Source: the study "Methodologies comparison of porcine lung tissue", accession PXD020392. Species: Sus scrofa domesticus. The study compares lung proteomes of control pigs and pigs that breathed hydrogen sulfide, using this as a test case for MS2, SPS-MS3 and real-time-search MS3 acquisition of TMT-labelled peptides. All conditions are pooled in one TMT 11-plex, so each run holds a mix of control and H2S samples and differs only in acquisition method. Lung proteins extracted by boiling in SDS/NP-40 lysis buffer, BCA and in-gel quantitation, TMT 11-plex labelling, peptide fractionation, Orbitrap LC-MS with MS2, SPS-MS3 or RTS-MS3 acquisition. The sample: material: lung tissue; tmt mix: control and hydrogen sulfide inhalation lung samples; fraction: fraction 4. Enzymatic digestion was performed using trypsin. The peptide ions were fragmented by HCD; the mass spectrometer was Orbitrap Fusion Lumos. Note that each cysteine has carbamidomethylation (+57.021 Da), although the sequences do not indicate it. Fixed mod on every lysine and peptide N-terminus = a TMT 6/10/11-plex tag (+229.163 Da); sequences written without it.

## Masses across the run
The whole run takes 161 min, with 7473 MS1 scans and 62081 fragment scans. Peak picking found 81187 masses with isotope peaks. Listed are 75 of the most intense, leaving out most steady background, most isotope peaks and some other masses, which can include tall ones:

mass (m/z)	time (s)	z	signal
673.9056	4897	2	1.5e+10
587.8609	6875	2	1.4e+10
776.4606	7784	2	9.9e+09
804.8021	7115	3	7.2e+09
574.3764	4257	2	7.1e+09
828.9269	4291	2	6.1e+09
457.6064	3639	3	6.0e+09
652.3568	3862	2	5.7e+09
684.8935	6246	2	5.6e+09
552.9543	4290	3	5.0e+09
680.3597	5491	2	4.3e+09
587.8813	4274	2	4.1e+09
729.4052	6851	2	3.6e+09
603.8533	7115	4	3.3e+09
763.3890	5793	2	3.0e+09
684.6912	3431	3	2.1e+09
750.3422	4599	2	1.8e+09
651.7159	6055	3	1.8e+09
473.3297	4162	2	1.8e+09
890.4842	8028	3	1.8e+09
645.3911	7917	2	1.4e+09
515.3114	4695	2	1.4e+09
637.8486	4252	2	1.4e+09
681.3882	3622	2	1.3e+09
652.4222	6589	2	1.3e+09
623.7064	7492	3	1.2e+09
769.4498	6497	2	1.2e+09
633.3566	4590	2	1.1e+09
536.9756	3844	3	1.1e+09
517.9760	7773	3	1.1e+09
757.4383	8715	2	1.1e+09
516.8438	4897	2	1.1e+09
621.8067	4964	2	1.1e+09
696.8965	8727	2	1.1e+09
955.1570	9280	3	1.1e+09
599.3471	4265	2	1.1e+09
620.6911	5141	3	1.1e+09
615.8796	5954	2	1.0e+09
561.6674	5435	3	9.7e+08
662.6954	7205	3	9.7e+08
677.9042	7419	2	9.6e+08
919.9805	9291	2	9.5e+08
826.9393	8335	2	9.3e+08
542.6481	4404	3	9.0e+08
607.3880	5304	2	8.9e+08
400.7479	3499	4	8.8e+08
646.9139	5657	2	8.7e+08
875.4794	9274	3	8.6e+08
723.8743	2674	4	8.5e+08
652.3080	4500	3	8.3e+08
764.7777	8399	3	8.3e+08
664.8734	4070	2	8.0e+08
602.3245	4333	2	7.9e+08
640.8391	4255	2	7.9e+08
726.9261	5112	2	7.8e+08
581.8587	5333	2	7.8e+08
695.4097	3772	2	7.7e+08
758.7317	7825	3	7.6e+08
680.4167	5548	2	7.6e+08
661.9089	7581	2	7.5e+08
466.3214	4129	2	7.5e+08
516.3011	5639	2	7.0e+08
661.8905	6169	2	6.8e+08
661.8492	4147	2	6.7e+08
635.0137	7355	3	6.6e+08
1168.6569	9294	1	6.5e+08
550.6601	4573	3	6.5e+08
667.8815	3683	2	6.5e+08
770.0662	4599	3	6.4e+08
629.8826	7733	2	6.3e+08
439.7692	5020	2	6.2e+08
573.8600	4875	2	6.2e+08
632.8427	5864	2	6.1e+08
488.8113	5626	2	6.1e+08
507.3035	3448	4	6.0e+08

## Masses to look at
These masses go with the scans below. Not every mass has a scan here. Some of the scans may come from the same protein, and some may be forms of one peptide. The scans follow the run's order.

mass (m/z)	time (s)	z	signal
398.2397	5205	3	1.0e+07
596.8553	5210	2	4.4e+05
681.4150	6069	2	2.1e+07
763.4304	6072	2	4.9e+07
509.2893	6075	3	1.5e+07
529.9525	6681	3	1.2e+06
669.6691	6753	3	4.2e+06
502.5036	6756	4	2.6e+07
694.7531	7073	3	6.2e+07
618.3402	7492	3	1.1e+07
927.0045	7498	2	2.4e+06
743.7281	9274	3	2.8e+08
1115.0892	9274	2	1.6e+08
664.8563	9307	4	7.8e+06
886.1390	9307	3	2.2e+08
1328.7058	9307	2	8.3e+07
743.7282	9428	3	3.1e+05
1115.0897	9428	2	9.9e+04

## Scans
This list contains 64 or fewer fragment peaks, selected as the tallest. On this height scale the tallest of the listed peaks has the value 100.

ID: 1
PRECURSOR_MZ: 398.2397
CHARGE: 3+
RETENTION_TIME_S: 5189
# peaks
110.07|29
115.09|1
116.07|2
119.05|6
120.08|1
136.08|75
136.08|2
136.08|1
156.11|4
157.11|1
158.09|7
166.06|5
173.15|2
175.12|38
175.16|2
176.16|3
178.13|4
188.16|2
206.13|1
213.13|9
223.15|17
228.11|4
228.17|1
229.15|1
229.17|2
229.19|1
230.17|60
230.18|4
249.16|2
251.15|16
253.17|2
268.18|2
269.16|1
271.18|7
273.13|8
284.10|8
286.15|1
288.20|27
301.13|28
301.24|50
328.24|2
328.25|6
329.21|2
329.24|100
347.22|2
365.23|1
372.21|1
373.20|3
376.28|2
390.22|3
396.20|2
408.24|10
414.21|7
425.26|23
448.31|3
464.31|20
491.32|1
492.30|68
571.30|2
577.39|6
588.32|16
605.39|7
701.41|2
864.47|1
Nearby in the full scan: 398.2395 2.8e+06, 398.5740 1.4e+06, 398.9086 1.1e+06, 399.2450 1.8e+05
Candidate: VYIYHLR (confidence 99%)
Source protein: Myoferlin (MYOF, A0A8D1DCJ4)
Matched peaks: 110.07: Imm-H, 136.08: Imm-Y, 157.11: y_1-H2O, 158.09: y_1-NH3, 175.12: y_1, 213.13: y_3^2, 223.15: HL-CO internal, 230.17: whole tag, 251.15: HL internal, 271.18: y_2-NH3, 273.13: YH-CO internal, 286.15: y_4-NH3^2, 288.20: y_2, 301.13: YH internal, 301.24: a_1, 329.24: b_1, 408.24: y_3-NH3, 414.21: IYH internal, 425.26: y_3, 464.31: a_2, 492.30: b_2, 571.30: y_4-NH3, 577.39: a_3, 588.32: y_4, 605.39: b_3, 701.41: y_5, 864.47: y_6

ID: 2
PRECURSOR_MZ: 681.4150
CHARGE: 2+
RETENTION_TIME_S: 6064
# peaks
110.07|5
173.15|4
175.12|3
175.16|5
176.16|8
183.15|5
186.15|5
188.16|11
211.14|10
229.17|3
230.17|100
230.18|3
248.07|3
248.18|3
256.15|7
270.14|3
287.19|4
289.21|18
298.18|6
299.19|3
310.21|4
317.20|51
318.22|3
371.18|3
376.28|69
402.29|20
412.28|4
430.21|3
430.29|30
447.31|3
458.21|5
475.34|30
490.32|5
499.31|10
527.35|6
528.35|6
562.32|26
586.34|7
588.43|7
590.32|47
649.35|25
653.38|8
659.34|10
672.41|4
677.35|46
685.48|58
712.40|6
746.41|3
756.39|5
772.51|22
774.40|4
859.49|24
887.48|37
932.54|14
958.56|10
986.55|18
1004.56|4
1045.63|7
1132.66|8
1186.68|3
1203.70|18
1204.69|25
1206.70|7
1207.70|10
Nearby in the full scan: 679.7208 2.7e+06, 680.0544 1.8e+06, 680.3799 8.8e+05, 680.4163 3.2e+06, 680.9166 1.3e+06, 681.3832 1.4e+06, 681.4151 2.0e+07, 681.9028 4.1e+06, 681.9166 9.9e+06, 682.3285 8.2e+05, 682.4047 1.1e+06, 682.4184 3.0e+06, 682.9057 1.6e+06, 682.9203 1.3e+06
Candidate: SLCSPLVK (confidence 99%)
Source protein: Myoferlin (MYOF, A0A8D1DCJ4)
Matched peaks: 183.15: PL-CO internal, 211.14: PL internal, 230.17: whole tag, 248.07: CS internal, 289.21: a_1, 298.18: SPL internal, 310.21: PLV internal, 317.20: b_1, 376.28: y_1, 402.29: a_2, 412.28: b_2-H2O, 430.29: b_2, 458.21: LCSP internal, 475.34: y_2, 562.32: a_3, 588.43: y_3, 590.32: b_3, 649.35: a_4, 659.34: b_4-H2O, 672.41: precursor-H2O^2, 677.35: b_4, 685.48: y_4, 746.41: a_5, 756.39: b_5-H2O, 772.51: y_5, 774.40: b_5, 859.49: a_6, 887.48: b_6, 932.54: y_6, 958.56: a_7, 986.55: b_7, 1045.63: y_7

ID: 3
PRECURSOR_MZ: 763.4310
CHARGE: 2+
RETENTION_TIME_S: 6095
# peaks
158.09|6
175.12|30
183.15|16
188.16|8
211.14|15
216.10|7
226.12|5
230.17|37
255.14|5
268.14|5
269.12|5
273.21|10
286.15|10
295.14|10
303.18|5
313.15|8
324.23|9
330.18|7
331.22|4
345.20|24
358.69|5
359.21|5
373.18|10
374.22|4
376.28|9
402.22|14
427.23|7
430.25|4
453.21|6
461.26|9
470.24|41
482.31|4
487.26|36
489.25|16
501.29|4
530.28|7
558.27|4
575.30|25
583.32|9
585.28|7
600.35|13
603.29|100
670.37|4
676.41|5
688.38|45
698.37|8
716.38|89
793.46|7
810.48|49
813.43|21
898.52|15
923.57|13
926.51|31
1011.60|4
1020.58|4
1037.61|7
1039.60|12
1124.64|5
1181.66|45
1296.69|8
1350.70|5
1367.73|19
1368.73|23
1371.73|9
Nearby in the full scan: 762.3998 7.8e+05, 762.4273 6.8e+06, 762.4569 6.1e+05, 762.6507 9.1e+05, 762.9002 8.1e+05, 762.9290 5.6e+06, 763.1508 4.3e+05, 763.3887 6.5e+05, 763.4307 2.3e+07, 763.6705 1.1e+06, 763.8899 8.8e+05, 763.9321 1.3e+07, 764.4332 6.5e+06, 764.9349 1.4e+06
Candidate: DGSNLPILPSQR (confidence 99%)
Source protein: Myoferlin (MYOF, A0A8D1DCJ4)
Matched peaks: 158.09: y_1-NH3, 175.12: y_1, 183.15: LP-CO internal, 211.14: LP internal, 216.10: SQ internal, 230.17: whole tag, 286.15: y_2-NH3, 295.14: PSQ-H2O internal, 303.18: y_2, 313.15: PSQ internal, 324.23: LPI internal, 345.20: b_1, 373.18: y_3-NH3, 374.22: a_2, 402.22: b_2, 461.26: a_3, 470.24: y_4-NH3, 487.26: y_4, 489.25: b_3, 575.30: a_4, 583.32: y_5-NH3, 585.28: b_4-H2O, 600.35: y_5, 603.29: b_4, 688.38: a_5, 698.37: b_5-H2O, 716.38: b_5, 793.46: y_7-NH3, 810.48: y_7, 813.43: b_6, 898.52: a_7, 923.57: y_8, 926.51: b_7, 1011.60: a_8, 1020.58: y_9-NH3, 1037.61: y_9, 1039.60: b_8, 1124.64: y_10, 1181.66: y_11

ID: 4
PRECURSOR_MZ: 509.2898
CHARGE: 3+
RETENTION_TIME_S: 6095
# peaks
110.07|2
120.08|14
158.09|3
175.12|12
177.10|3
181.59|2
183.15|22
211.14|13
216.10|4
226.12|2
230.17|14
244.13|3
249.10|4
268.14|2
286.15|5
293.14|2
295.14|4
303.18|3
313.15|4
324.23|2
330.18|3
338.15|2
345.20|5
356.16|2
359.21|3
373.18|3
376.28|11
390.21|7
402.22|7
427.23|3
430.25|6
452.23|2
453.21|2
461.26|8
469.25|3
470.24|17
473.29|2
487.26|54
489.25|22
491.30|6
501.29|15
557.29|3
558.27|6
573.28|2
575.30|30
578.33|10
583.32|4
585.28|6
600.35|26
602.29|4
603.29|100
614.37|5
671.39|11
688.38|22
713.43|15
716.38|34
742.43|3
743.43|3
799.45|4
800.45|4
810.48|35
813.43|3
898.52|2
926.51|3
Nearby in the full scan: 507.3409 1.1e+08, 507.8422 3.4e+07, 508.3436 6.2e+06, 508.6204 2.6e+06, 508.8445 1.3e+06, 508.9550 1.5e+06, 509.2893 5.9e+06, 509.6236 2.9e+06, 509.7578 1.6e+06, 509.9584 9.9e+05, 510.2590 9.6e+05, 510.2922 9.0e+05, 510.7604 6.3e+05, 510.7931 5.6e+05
Same neutral mass as scan 3, in a different charge state and at about the same time. Shared peaks include that scan's b_5, b_6, b_7, y_1, y_2, y_4, y_5 and y_7.
Candidate: DGSNLPILPSQR (confidence 99%)
Source protein: Myoferlin (MYOF, A0A8D1DCJ4)
Matched peaks: 158.09: y_1-NH3, 175.12: y_1, 183.15: LP-CO internal, 211.14: LP internal, 216.10: SQ internal, 230.17: whole tag, 244.13: y_4^2, 286.15: y_2-NH3, 295.14: PSQ-H2O internal, 303.18: y_2, 313.15: PSQ internal, 324.23: LPI internal, 345.20: b_1, 373.18: y_3-NH3, 390.21: y_3, 402.22: b_2, 461.26: a_3, 469.25: y_4-H2O, 470.24: y_4-NH3, 487.26: y_4, 489.25: b_3, 575.30: a_4, 583.32: y_5-NH3, 585.28: b_4-H2O, 600.35: y_5, 603.29: b_4, 688.38: a_5, 713.43: y_6, 716.38: b_5, 810.48: y_7, 813.43: b_6, 898.52: a_7, 926.51: b_7
Further peaks fit a co-eluting peptide: EAALGAGFSDK/3 at m/z 508.62, with 376.28: y_1, 430.25: b_2, 491.30: y_2, 501.29: b_3, 578.33: y_3, 614.37: b_4, 671.39: b_5, 742.43: b_6, 799.45: b_7

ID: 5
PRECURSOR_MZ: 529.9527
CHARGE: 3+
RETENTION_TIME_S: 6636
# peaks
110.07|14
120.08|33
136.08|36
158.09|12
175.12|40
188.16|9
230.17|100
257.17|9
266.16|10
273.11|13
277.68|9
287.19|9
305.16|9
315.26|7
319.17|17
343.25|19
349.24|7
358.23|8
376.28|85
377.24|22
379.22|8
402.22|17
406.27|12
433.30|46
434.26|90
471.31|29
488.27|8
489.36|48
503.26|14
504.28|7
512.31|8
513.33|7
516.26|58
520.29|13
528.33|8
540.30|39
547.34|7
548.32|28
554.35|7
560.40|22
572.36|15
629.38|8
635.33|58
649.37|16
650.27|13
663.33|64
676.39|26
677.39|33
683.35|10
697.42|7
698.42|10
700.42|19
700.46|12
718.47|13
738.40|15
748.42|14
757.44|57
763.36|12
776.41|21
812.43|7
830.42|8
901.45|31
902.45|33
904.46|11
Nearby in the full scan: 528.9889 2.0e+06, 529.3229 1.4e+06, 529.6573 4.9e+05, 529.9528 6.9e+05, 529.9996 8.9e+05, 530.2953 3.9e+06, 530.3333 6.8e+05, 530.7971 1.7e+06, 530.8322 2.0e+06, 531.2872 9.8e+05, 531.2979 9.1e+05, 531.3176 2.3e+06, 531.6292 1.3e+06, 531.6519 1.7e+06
Candidate: GFPPPVLSEDGSR isolated at M+1 (confidence 99%)
Source protein: Myoferlin (MYOF, A0A8D1DCJ4)
Matched peaks: 120.08: Imm-F, 158.09: y_1-NH3, 175.12: y_1, 230.17: whole tag, 287.19: b_1, 319.17: y_3, 406.27: a_2, 434.26: b_2, 650.27: y_6, 763.36: y_7

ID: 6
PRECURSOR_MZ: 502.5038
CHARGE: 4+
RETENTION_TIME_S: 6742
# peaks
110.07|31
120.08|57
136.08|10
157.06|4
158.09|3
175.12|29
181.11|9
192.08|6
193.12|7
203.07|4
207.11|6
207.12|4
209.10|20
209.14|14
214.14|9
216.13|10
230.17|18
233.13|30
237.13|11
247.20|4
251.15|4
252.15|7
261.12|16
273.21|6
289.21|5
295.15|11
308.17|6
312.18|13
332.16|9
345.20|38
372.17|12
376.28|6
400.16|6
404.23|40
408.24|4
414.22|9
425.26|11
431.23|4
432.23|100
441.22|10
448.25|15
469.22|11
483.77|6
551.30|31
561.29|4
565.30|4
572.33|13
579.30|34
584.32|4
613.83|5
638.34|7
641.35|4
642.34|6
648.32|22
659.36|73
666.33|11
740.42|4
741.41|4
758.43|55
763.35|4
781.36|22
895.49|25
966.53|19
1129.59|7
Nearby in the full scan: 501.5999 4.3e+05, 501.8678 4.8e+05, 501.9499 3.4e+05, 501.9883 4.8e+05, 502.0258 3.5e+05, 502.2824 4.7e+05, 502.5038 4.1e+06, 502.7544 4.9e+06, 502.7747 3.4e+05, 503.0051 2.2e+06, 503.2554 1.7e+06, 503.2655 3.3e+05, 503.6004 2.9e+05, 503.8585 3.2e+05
Candidate: DSFSDPYAHVSFLHR (confidence 99%)
Source protein: Myoferlin (MYOF, A0A8D1DCJ4)
Matched peaks: 110.07: Imm-H, 120.08: Imm-F, 136.08: Imm-Y, 158.09: y_1-NH3, 175.12: y_1, 181.11: AH-CO internal, 203.07: SD internal, 209.10: AH internal, 209.14: HV-CO internal, 230.17: whole tag, 233.13: PY-CO internal, 237.13: HV internal, 251.15: LH internal, 261.12: PY internal, 295.15: y_2-NH3, 308.17: AHV internal, 312.18: y_2, 332.16: PYA internal, 345.20: b_1, 372.17: YAH internal, 404.23: a_2, 408.24: y_3-NH3, 414.22: b_2-H2O, 425.26: y_3, 432.23: b_2, 448.25: y_7^2, 469.22: PYAH internal, 483.77: y_8^2, 551.30: a_3, 561.29: b_3-H2O, 565.30: y_9^2, 572.33: y_4, 579.30: b_3, 613.83: y_10^2, 638.34: a_4, 641.35: y_5-H2O, 642.34: y_5-NH3, 648.32: b_4-H2O, 659.36: y_5, 666.33: b_4, 740.42: y_6-H2O, 741.41: y_6-NH3, 758.43: y_6, 763.35: b_5-H2O, 781.36: b_5, 895.49: y_7, 966.53: y_8, 1129.59: y_9

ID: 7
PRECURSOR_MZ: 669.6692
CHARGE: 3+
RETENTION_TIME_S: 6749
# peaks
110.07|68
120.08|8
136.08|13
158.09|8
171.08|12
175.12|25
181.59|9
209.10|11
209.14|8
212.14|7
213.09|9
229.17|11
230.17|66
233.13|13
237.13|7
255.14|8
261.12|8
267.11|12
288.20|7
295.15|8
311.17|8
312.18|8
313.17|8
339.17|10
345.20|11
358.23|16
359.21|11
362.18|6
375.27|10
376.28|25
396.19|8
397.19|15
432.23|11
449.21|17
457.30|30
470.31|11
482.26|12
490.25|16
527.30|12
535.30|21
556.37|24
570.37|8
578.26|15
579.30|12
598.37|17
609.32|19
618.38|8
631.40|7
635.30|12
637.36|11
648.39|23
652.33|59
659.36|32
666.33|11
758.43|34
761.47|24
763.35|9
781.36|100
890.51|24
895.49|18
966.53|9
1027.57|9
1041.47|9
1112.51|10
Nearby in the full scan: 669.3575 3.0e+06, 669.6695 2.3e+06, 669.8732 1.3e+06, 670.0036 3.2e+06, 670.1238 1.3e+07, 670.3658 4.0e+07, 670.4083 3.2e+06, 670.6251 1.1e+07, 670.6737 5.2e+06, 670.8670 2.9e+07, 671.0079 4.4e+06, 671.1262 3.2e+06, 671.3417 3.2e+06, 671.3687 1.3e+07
The same neutral mass as scan 6, at another charge and at about the same time. Shared peaks include that scan's b_4, b_5, y_1, y_2, y_5, y_6, y_7 and y_8.
Candidate: DSFSDPYAHVSFLHR (confidence 99%)
Source protein: Myoferlin (MYOF, A0A8D1DCJ4)
Matched peaks: 110.07: Imm-H, 120.08: Imm-F, 136.08: Imm-Y, 158.09: y_1-NH3, 175.12: y_1, 230.17: whole tag, 295.15: y_2-NH3, 312.18: y_2, 345.20: b_1, 432.23: b_2, 579.30: b_3, 659.36: y_5, 666.33: b_4, 758.43: y_6, 763.35: b_5-H2O, 781.36: b_5, 895.49: y_7, 966.53: y_8, 1041.47: b_7, 1112.51: b_8

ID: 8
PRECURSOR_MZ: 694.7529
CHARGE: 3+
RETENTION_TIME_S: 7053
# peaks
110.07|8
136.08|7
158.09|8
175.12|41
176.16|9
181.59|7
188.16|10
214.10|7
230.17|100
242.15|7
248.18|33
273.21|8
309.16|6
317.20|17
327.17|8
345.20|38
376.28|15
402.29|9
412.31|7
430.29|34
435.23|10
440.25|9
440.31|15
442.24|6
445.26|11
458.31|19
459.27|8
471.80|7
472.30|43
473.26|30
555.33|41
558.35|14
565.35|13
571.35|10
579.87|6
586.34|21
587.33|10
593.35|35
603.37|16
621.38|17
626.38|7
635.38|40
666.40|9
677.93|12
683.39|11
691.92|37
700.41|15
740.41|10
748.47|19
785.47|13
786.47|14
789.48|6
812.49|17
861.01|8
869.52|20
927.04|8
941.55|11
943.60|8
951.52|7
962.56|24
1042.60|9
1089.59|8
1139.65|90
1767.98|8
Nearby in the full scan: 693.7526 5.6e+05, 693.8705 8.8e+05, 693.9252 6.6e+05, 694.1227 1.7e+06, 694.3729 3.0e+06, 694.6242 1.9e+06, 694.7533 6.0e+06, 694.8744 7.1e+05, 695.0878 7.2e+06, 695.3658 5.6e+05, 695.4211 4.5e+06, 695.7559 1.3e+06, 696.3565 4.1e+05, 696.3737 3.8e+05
Candidate: DQLKPTQLLQNVAR (confidence 99%)
Source protein: Myoferlin (MYOF, A0A8D1DCJ4)
Matched peaks: 158.09: y_1-NH3, 175.12: y_1, 230.17: whole tag, 242.15: QL internal, 309.16: PTQ-H2O internal, 317.20: a_1, 327.17: PTQ internal, 345.20: b_1, 440.25: PTQL internal, 442.24: y_4-NH3, 445.26: a_2, 459.27: y_4, 472.30: b_4^2, 473.26: b_2, 558.35: a_3, 571.35: b_6^2, 586.34: b_3, 587.33: y_5, 626.38: b_7-H2O^2, 635.38: b_7^2, 691.92: b_8^2, 700.41: y_6, 748.47: b_9^2, 812.49: b_10^2, 861.01: b_11-NH3^2, 869.52: b_11^2, 941.55: y_8, 943.60: b_4, 1042.60: y_9, 1139.65: y_10

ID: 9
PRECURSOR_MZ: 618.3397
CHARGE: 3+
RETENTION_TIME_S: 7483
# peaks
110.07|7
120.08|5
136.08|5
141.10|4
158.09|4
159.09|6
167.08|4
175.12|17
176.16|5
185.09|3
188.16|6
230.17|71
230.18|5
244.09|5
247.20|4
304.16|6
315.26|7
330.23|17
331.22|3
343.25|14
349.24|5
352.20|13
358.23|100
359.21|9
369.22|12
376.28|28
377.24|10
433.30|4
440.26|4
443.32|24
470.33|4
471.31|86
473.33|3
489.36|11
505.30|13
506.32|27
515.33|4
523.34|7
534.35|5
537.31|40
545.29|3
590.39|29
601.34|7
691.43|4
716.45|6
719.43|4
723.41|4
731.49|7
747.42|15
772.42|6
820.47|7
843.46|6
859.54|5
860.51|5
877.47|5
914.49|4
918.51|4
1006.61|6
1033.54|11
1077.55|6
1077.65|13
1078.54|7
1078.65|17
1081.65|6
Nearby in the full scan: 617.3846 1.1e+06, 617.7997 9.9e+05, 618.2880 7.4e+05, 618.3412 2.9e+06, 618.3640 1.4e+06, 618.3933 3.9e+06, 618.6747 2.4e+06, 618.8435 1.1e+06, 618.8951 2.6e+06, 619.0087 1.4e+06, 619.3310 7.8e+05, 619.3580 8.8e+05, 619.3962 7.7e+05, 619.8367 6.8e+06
Candidate: IYPLSDDPSVPAPPR (confidence 99%)
Source protein: Myoferlin (MYOF, A0A8D1DCJ4)
Matched peaks: 136.08: Imm-Y, 158.09: y_1-NH3, 175.12: y_1, 230.17: whole tag, 315.26: a_1, 343.25: b_1, 352.20: y_3-NH3, 369.22: y_3, 440.26: y_4, 506.32: b_2, 537.31: y_5, 716.45: b_4, 723.41: y_7, 820.47: y_8, 918.51: b_6, 1033.54: b_7

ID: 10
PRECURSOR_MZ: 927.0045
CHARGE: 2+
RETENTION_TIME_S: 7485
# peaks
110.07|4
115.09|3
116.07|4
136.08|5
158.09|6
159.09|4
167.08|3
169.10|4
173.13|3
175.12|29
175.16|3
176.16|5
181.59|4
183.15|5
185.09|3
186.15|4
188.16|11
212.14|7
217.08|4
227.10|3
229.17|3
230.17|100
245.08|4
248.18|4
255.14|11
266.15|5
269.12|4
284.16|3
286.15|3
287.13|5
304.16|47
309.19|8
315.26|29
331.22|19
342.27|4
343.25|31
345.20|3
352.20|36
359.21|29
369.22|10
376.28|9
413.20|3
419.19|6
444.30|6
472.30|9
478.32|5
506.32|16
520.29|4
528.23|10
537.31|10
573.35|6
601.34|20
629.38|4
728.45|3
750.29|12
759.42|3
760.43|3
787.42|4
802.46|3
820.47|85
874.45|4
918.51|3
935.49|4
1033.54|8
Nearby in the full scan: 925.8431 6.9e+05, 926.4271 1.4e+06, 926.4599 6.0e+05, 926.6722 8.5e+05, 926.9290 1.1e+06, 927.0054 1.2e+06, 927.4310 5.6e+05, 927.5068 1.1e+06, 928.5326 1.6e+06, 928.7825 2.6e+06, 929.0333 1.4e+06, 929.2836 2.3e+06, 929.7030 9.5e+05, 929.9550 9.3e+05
The same neutral mass as scan 9, at another charge and at about the same time. Recurring here: that scan's b_1, b_2, b_6, b_7, y_1, y_3, y_5 and y_8.
Candidate: IYPLSDDPSVPAPPR (confidence 99%)
Source protein: Myoferlin (MYOF, A0A8D1DCJ4)
Matched peaks: 136.08: Imm-Y, 158.09: y_1-NH3, 167.08: PS-H2O internal, 169.10: PA internal, 175.12: y_1, 185.09: PS internal, 230.17: whole tag, 255.14: y_2-NH3, 266.15: PAP internal, 284.16: PSV internal, 315.26: a_1, 343.25: b_1, 352.20: y_3-NH3, 369.22: y_3, 413.20: PLSD internal, 478.32: a_2, 506.32: b_2, 520.29: y_5-NH3, 528.23: PLSDD internal, 537.31: y_5, 802.46: y_8-H2O, 820.47: y_8, 918.51: b_6, 935.49: y_9, 1033.54: b_7
Further peaks fit a co-eluting peptide: EIEWSLDSEDDER/2 at m/z 926.43, with 304.16: y_2, 419.19: y_3, 472.30: b_2, 601.34: b_3, 750.29: y_6, 787.42: b_4, 874.45: b_5

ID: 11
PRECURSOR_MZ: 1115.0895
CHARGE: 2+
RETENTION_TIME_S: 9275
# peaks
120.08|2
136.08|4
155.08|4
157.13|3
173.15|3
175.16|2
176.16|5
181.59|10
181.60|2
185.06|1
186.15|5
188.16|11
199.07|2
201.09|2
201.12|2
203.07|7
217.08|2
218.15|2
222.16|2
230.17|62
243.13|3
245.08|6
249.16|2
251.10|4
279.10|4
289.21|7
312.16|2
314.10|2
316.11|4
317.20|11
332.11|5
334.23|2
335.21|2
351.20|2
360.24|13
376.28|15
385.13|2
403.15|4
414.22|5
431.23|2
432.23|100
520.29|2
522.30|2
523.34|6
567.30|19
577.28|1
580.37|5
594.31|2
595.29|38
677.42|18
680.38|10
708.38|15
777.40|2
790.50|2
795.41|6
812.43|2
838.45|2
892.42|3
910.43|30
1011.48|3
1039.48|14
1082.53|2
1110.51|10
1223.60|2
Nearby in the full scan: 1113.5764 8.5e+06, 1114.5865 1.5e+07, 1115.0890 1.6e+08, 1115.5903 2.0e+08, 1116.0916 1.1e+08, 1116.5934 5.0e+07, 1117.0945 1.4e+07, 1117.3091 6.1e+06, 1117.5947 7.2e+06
Candidate: SDYISDEALESLPGFK (confidence 99%)
Source protein: Glycerophosphocholine cholinephosphodiesterase ENPP6 (ENPP6, Q58D68)
Matched peaks: 120.08: Imm-F, 136.08: Imm-Y, 155.08: PG internal, 185.06: SD-H2O internal, 199.07: ES-H2O internal, 201.09: EA internal, 201.12: IS internal, 203.07: SD internal, 217.08: ES internal, 230.17: whole tag, 243.13: LE internal, 245.08: DE internal, 251.10: DY-CO internal, 279.10: DY internal, 289.21: a_1, 314.10: SDE-H2O internal, 316.11: DEA internal, 317.20: b_1, 332.11: SDE internal, 376.28: y_1, 403.15: SDEA internal, 414.22: b_2-H2O, 432.23: b_2, 523.34: y_2, 567.30: a_3, 577.28: b_3-H2O, 580.37: y_3, 595.29: b_3, 677.42: y_4, 680.38: a_4, 708.38: b_4, 777.40: b_5-H2O, 790.50: y_5, 795.41: b_5, 892.42: b_6-H2O, 910.43: b_6, 1011.48: a_7, 1039.48: b_7, 1110.51: b_8, 1223.60: b_9

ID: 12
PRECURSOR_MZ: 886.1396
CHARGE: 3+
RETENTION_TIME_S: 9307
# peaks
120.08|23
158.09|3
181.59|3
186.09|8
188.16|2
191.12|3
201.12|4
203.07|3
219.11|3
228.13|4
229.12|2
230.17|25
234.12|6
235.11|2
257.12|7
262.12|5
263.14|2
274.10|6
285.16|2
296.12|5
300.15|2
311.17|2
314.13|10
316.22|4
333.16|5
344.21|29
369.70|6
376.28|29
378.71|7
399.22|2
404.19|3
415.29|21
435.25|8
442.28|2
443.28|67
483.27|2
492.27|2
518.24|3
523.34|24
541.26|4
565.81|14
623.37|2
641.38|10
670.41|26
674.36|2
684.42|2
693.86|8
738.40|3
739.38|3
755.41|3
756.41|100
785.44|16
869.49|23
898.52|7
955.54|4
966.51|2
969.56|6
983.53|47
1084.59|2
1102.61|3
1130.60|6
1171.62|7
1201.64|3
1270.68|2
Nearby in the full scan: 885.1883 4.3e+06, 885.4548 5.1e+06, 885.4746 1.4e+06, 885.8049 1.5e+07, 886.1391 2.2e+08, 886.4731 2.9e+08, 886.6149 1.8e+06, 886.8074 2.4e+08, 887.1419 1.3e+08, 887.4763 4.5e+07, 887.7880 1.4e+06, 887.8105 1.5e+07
Candidate: NVPTDINFANAVSDALDFFK (confidence 99%)
Source protein: Glycerophosphocholine cholinephosphodiesterase ENPP6 (ENPP6, Q58D68)
Matched peaks: 120.08: Imm-F, 158.09: AN-CO internal, 186.09: AN internal, 191.12: FA-CO internal, 201.12: DI-CO internal, 203.07: SD internal, 219.11: FA internal, 228.13: IN internal, 229.12: DI internal, 230.17: whole tag, 234.12: NF-CO internal, 257.12: ANA internal, 262.12: NF internal, 274.10: SDA internal, 285.16: NAV internal, 296.12: PTD-H2O internal, 300.15: DAL internal, 314.13: PTD internal, 316.22: a_1, 333.16: NFA internal, 344.21: b_1, 376.28: y_1, 404.19: FANA internal, 415.29: a_2, 443.28: b_2, 523.34: y_2, 541.26: PTDIN internal, 623.37: b_4-H2O, 641.38: b_4, 670.41: y_3, 738.40: b_5-H2O, 739.38: b_5-NH3, 756.41: b_5, 785.44: y_4, 869.49: b_6, 898.52: y_5, 955.54: a_7, 966.51: b_7-NH3, 969.56: y_6, 983.53: b_7, 1084.59: y_7, 1102.61: a_8, 1130.60: b_8, 1171.62: y_8, 1201.64: b_9, 1270.68: y_9

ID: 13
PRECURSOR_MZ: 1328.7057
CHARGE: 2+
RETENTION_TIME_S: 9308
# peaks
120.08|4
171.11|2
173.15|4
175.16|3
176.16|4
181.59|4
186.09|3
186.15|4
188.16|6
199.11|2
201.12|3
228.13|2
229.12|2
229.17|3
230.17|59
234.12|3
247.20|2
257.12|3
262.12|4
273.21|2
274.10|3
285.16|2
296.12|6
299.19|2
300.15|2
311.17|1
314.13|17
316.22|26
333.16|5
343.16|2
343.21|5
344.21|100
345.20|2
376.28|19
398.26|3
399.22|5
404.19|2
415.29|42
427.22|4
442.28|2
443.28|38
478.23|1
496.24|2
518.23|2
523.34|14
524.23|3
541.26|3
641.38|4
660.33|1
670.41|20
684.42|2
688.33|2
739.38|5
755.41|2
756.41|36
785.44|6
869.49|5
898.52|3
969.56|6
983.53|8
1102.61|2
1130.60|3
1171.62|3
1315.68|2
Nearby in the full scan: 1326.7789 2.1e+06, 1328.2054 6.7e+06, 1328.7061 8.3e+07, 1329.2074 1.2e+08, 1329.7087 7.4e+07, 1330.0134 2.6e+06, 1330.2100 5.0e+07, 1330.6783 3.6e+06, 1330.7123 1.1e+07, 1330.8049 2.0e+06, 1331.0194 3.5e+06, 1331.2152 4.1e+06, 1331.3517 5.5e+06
The same neutral mass as scan 12, at another charge and at about the same time. The peaks in common include scan 12's b_8, y_1, y_2, y_3, y_4, y_5, y_6 and y_8.
Candidate: NVPTDINFANAVSDALDFFK (confidence 99%)
Source protein: Glycerophosphocholine cholinephosphodiesterase ENPP6 (ENPP6, Q58D68)
Matched peaks: 120.08: Imm-F, 171.11: AV internal, 186.09: AN internal, 199.11: PT internal, 201.12: DI-CO internal, 228.13: IN internal, 229.12: DI internal, 230.17: whole tag, 234.12: NF-CO internal, 257.12: ANA internal, 262.12: NF internal, 274.10: SDA internal, 285.16: NAV internal, 296.12: PTD-H2O internal, 300.15: DAL internal, 314.13: PTD internal, 316.22: a_1, 333.16: NFA internal, 343.16: DIN internal, 344.21: b_1, 376.28: y_1, 404.19: FANA internal, 415.29: a_2, 427.22: PTDI internal, 443.28: b_2, 523.34: y_2, 541.26: PTDIN internal, 641.38: b_4, 670.41: y_3, 688.33: PTDINF internal, 739.38: b_5-NH3, 756.41: b_5, 785.44: y_4, 869.49: b_6, 898.52: y_5, 969.56: y_6, 983.53: b_7, 1102.61: a_8, 1130.60: b_8, 1171.62: y_8, 1315.68: b_10

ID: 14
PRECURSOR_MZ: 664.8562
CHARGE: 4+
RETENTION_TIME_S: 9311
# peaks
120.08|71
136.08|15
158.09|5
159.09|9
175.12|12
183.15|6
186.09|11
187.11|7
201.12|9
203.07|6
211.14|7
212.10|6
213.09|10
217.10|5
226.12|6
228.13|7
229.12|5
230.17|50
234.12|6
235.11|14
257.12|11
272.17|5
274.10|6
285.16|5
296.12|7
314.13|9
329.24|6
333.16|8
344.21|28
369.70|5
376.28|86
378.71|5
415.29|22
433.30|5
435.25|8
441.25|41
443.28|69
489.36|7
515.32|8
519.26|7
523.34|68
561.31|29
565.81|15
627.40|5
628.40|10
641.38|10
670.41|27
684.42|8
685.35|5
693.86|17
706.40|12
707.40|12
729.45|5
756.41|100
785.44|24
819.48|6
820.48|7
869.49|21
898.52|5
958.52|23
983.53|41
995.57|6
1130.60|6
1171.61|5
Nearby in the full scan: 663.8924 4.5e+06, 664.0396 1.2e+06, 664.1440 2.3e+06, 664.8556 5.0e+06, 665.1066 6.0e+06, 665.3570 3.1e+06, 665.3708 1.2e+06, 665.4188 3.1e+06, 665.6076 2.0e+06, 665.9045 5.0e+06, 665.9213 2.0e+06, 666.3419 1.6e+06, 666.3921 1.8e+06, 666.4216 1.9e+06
Same neutral mass as scan 13, in a different charge state and at about the same time. Shared peaks include that scan's b_7, b_8, y_1, y_2, y_3, y_4, y_5 and y_8.
Candidate: NVPTDINFANAVSDALDFFK (confidence 99%)
Source protein: Glycerophosphocholine cholinephosphodiesterase ENPP6 (ENPP6, Q58D68)
Matched peaks: 120.08: Imm-F, 158.09: AN-CO internal, 186.09: AN internal, 187.11: VS internal, 201.12: DI-CO internal, 203.07: SD internal, 228.13: IN internal, 229.12: DI internal, 230.17: whole tag, 257.12: ANA internal, 274.10: SDA internal, 285.16: NAV internal, 296.12: PTD-H2O internal, 314.13: PTD internal, 333.16: NFA internal, 344.21: b_1, 376.28: y_1, 415.29: a_2, 441.25: y_5-NH3^2, 443.28: b_2, 523.34: y_2, 641.38: b_4, 670.41: y_3, 756.41: b_5, 785.44: y_4, 869.49: b_6, 898.52: y_5, 983.53: b_7, 1130.60: b_8, 1171.61: y_8

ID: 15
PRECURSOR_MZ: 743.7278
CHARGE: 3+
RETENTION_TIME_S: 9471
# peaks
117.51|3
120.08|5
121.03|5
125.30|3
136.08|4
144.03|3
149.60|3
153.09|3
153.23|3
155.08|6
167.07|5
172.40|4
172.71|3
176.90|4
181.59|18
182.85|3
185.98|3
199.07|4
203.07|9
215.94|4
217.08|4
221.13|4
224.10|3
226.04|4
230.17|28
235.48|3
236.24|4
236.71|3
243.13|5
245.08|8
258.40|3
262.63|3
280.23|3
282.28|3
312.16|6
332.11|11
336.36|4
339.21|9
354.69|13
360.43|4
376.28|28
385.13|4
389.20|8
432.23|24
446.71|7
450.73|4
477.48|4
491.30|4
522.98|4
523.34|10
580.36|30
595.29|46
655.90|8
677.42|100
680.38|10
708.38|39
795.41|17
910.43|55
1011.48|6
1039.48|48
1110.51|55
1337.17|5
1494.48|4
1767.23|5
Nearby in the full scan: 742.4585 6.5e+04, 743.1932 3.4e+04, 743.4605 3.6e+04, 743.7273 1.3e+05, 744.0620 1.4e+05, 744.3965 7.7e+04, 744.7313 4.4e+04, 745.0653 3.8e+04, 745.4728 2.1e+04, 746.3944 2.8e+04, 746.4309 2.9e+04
The same neutral mass as scan 11, at another charge, but 3 min later. Shared peaks include scan 11's b_5, b_6, b_7, b_8, y_1, y_2, y_3 and y_4.
Candidate: SDYISDEALESLPGFK (confidence 99%)
Source protein: Glycerophosphocholine cholinephosphodiesterase ENPP6 (ENPP6, Q58D68)
Matched peaks: 120.08: Imm-F, 136.08: Imm-Y, 155.08: PG internal, 199.07: ES-H2O internal, 203.07: SD internal, 217.08: ES internal, 230.17: whole tag, 243.13: LE internal, 245.08: DE internal, 332.11: SDE internal, 339.21: y_4^2, 376.28: y_1, 432.23: b_2, 523.34: y_2, 580.36: y_3, 595.29: b_3, 677.42: y_4, 680.38: a_4, 708.38: b_4, 795.41: b_5, 910.43: b_6, 1011.48: a_7, 1039.48: b_7, 1110.51: b_8

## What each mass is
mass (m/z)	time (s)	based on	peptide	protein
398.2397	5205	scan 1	VYIYHLR	MYOF
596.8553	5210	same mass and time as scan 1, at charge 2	VYIYHLR	MYOF
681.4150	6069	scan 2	SLCSPLVK	MYOF
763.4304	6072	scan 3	DGSNLPILPSQR	MYOF
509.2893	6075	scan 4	DGSNLPILPSQR	MYOF
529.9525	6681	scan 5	GFPPPVLSEDGSR isolated at M+1	MYOF
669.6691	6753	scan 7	DSFSDPYAHVSFLHR	MYOF
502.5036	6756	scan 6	DSFSDPYAHVSFLHR	MYOF
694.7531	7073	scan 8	DQLKPTQLLQNVAR	MYOF
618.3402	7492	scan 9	IYPLSDDPSVPAPPR	MYOF
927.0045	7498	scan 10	IYPLSDDPSVPAPPR	MYOF
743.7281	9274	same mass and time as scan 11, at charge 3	SDYISDEALESLPGFK	ENPP6
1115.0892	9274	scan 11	SDYISDEALESLPGFK	ENPP6
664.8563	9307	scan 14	NVPTDINFANAVSDALDFFK	ENPP6
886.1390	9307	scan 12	NVPTDINFANAVSDALDFFK	ENPP6
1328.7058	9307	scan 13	NVPTDINFANAVSDALDFFK	ENPP6
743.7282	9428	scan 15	SDYISDEALESLPGFK	ENPP6
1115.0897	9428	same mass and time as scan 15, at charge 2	SDYISDEALESLPGFK	ENPP6

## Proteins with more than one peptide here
- Scans 1, 2, 3, 4, 5, 6, 7, 8, 9 and 10: 7 peptides of Myoferlin (MYOF, A0A8D1DCJ4). These scans cover residues 1136-1142, 1157-1171, 1230-1237, 1275-1286, 1526-1540, 1669-1682 and 1685-1697 of its 2182 residues.
- Scans 11, 12, 13, 14 and 15: 2 peptides of Glycerophosphocholine cholinephosphodiesterase ENPP6 (ENPP6, Q58D68). These scans cover residues 36-51 and 159-178 of its 440 residues.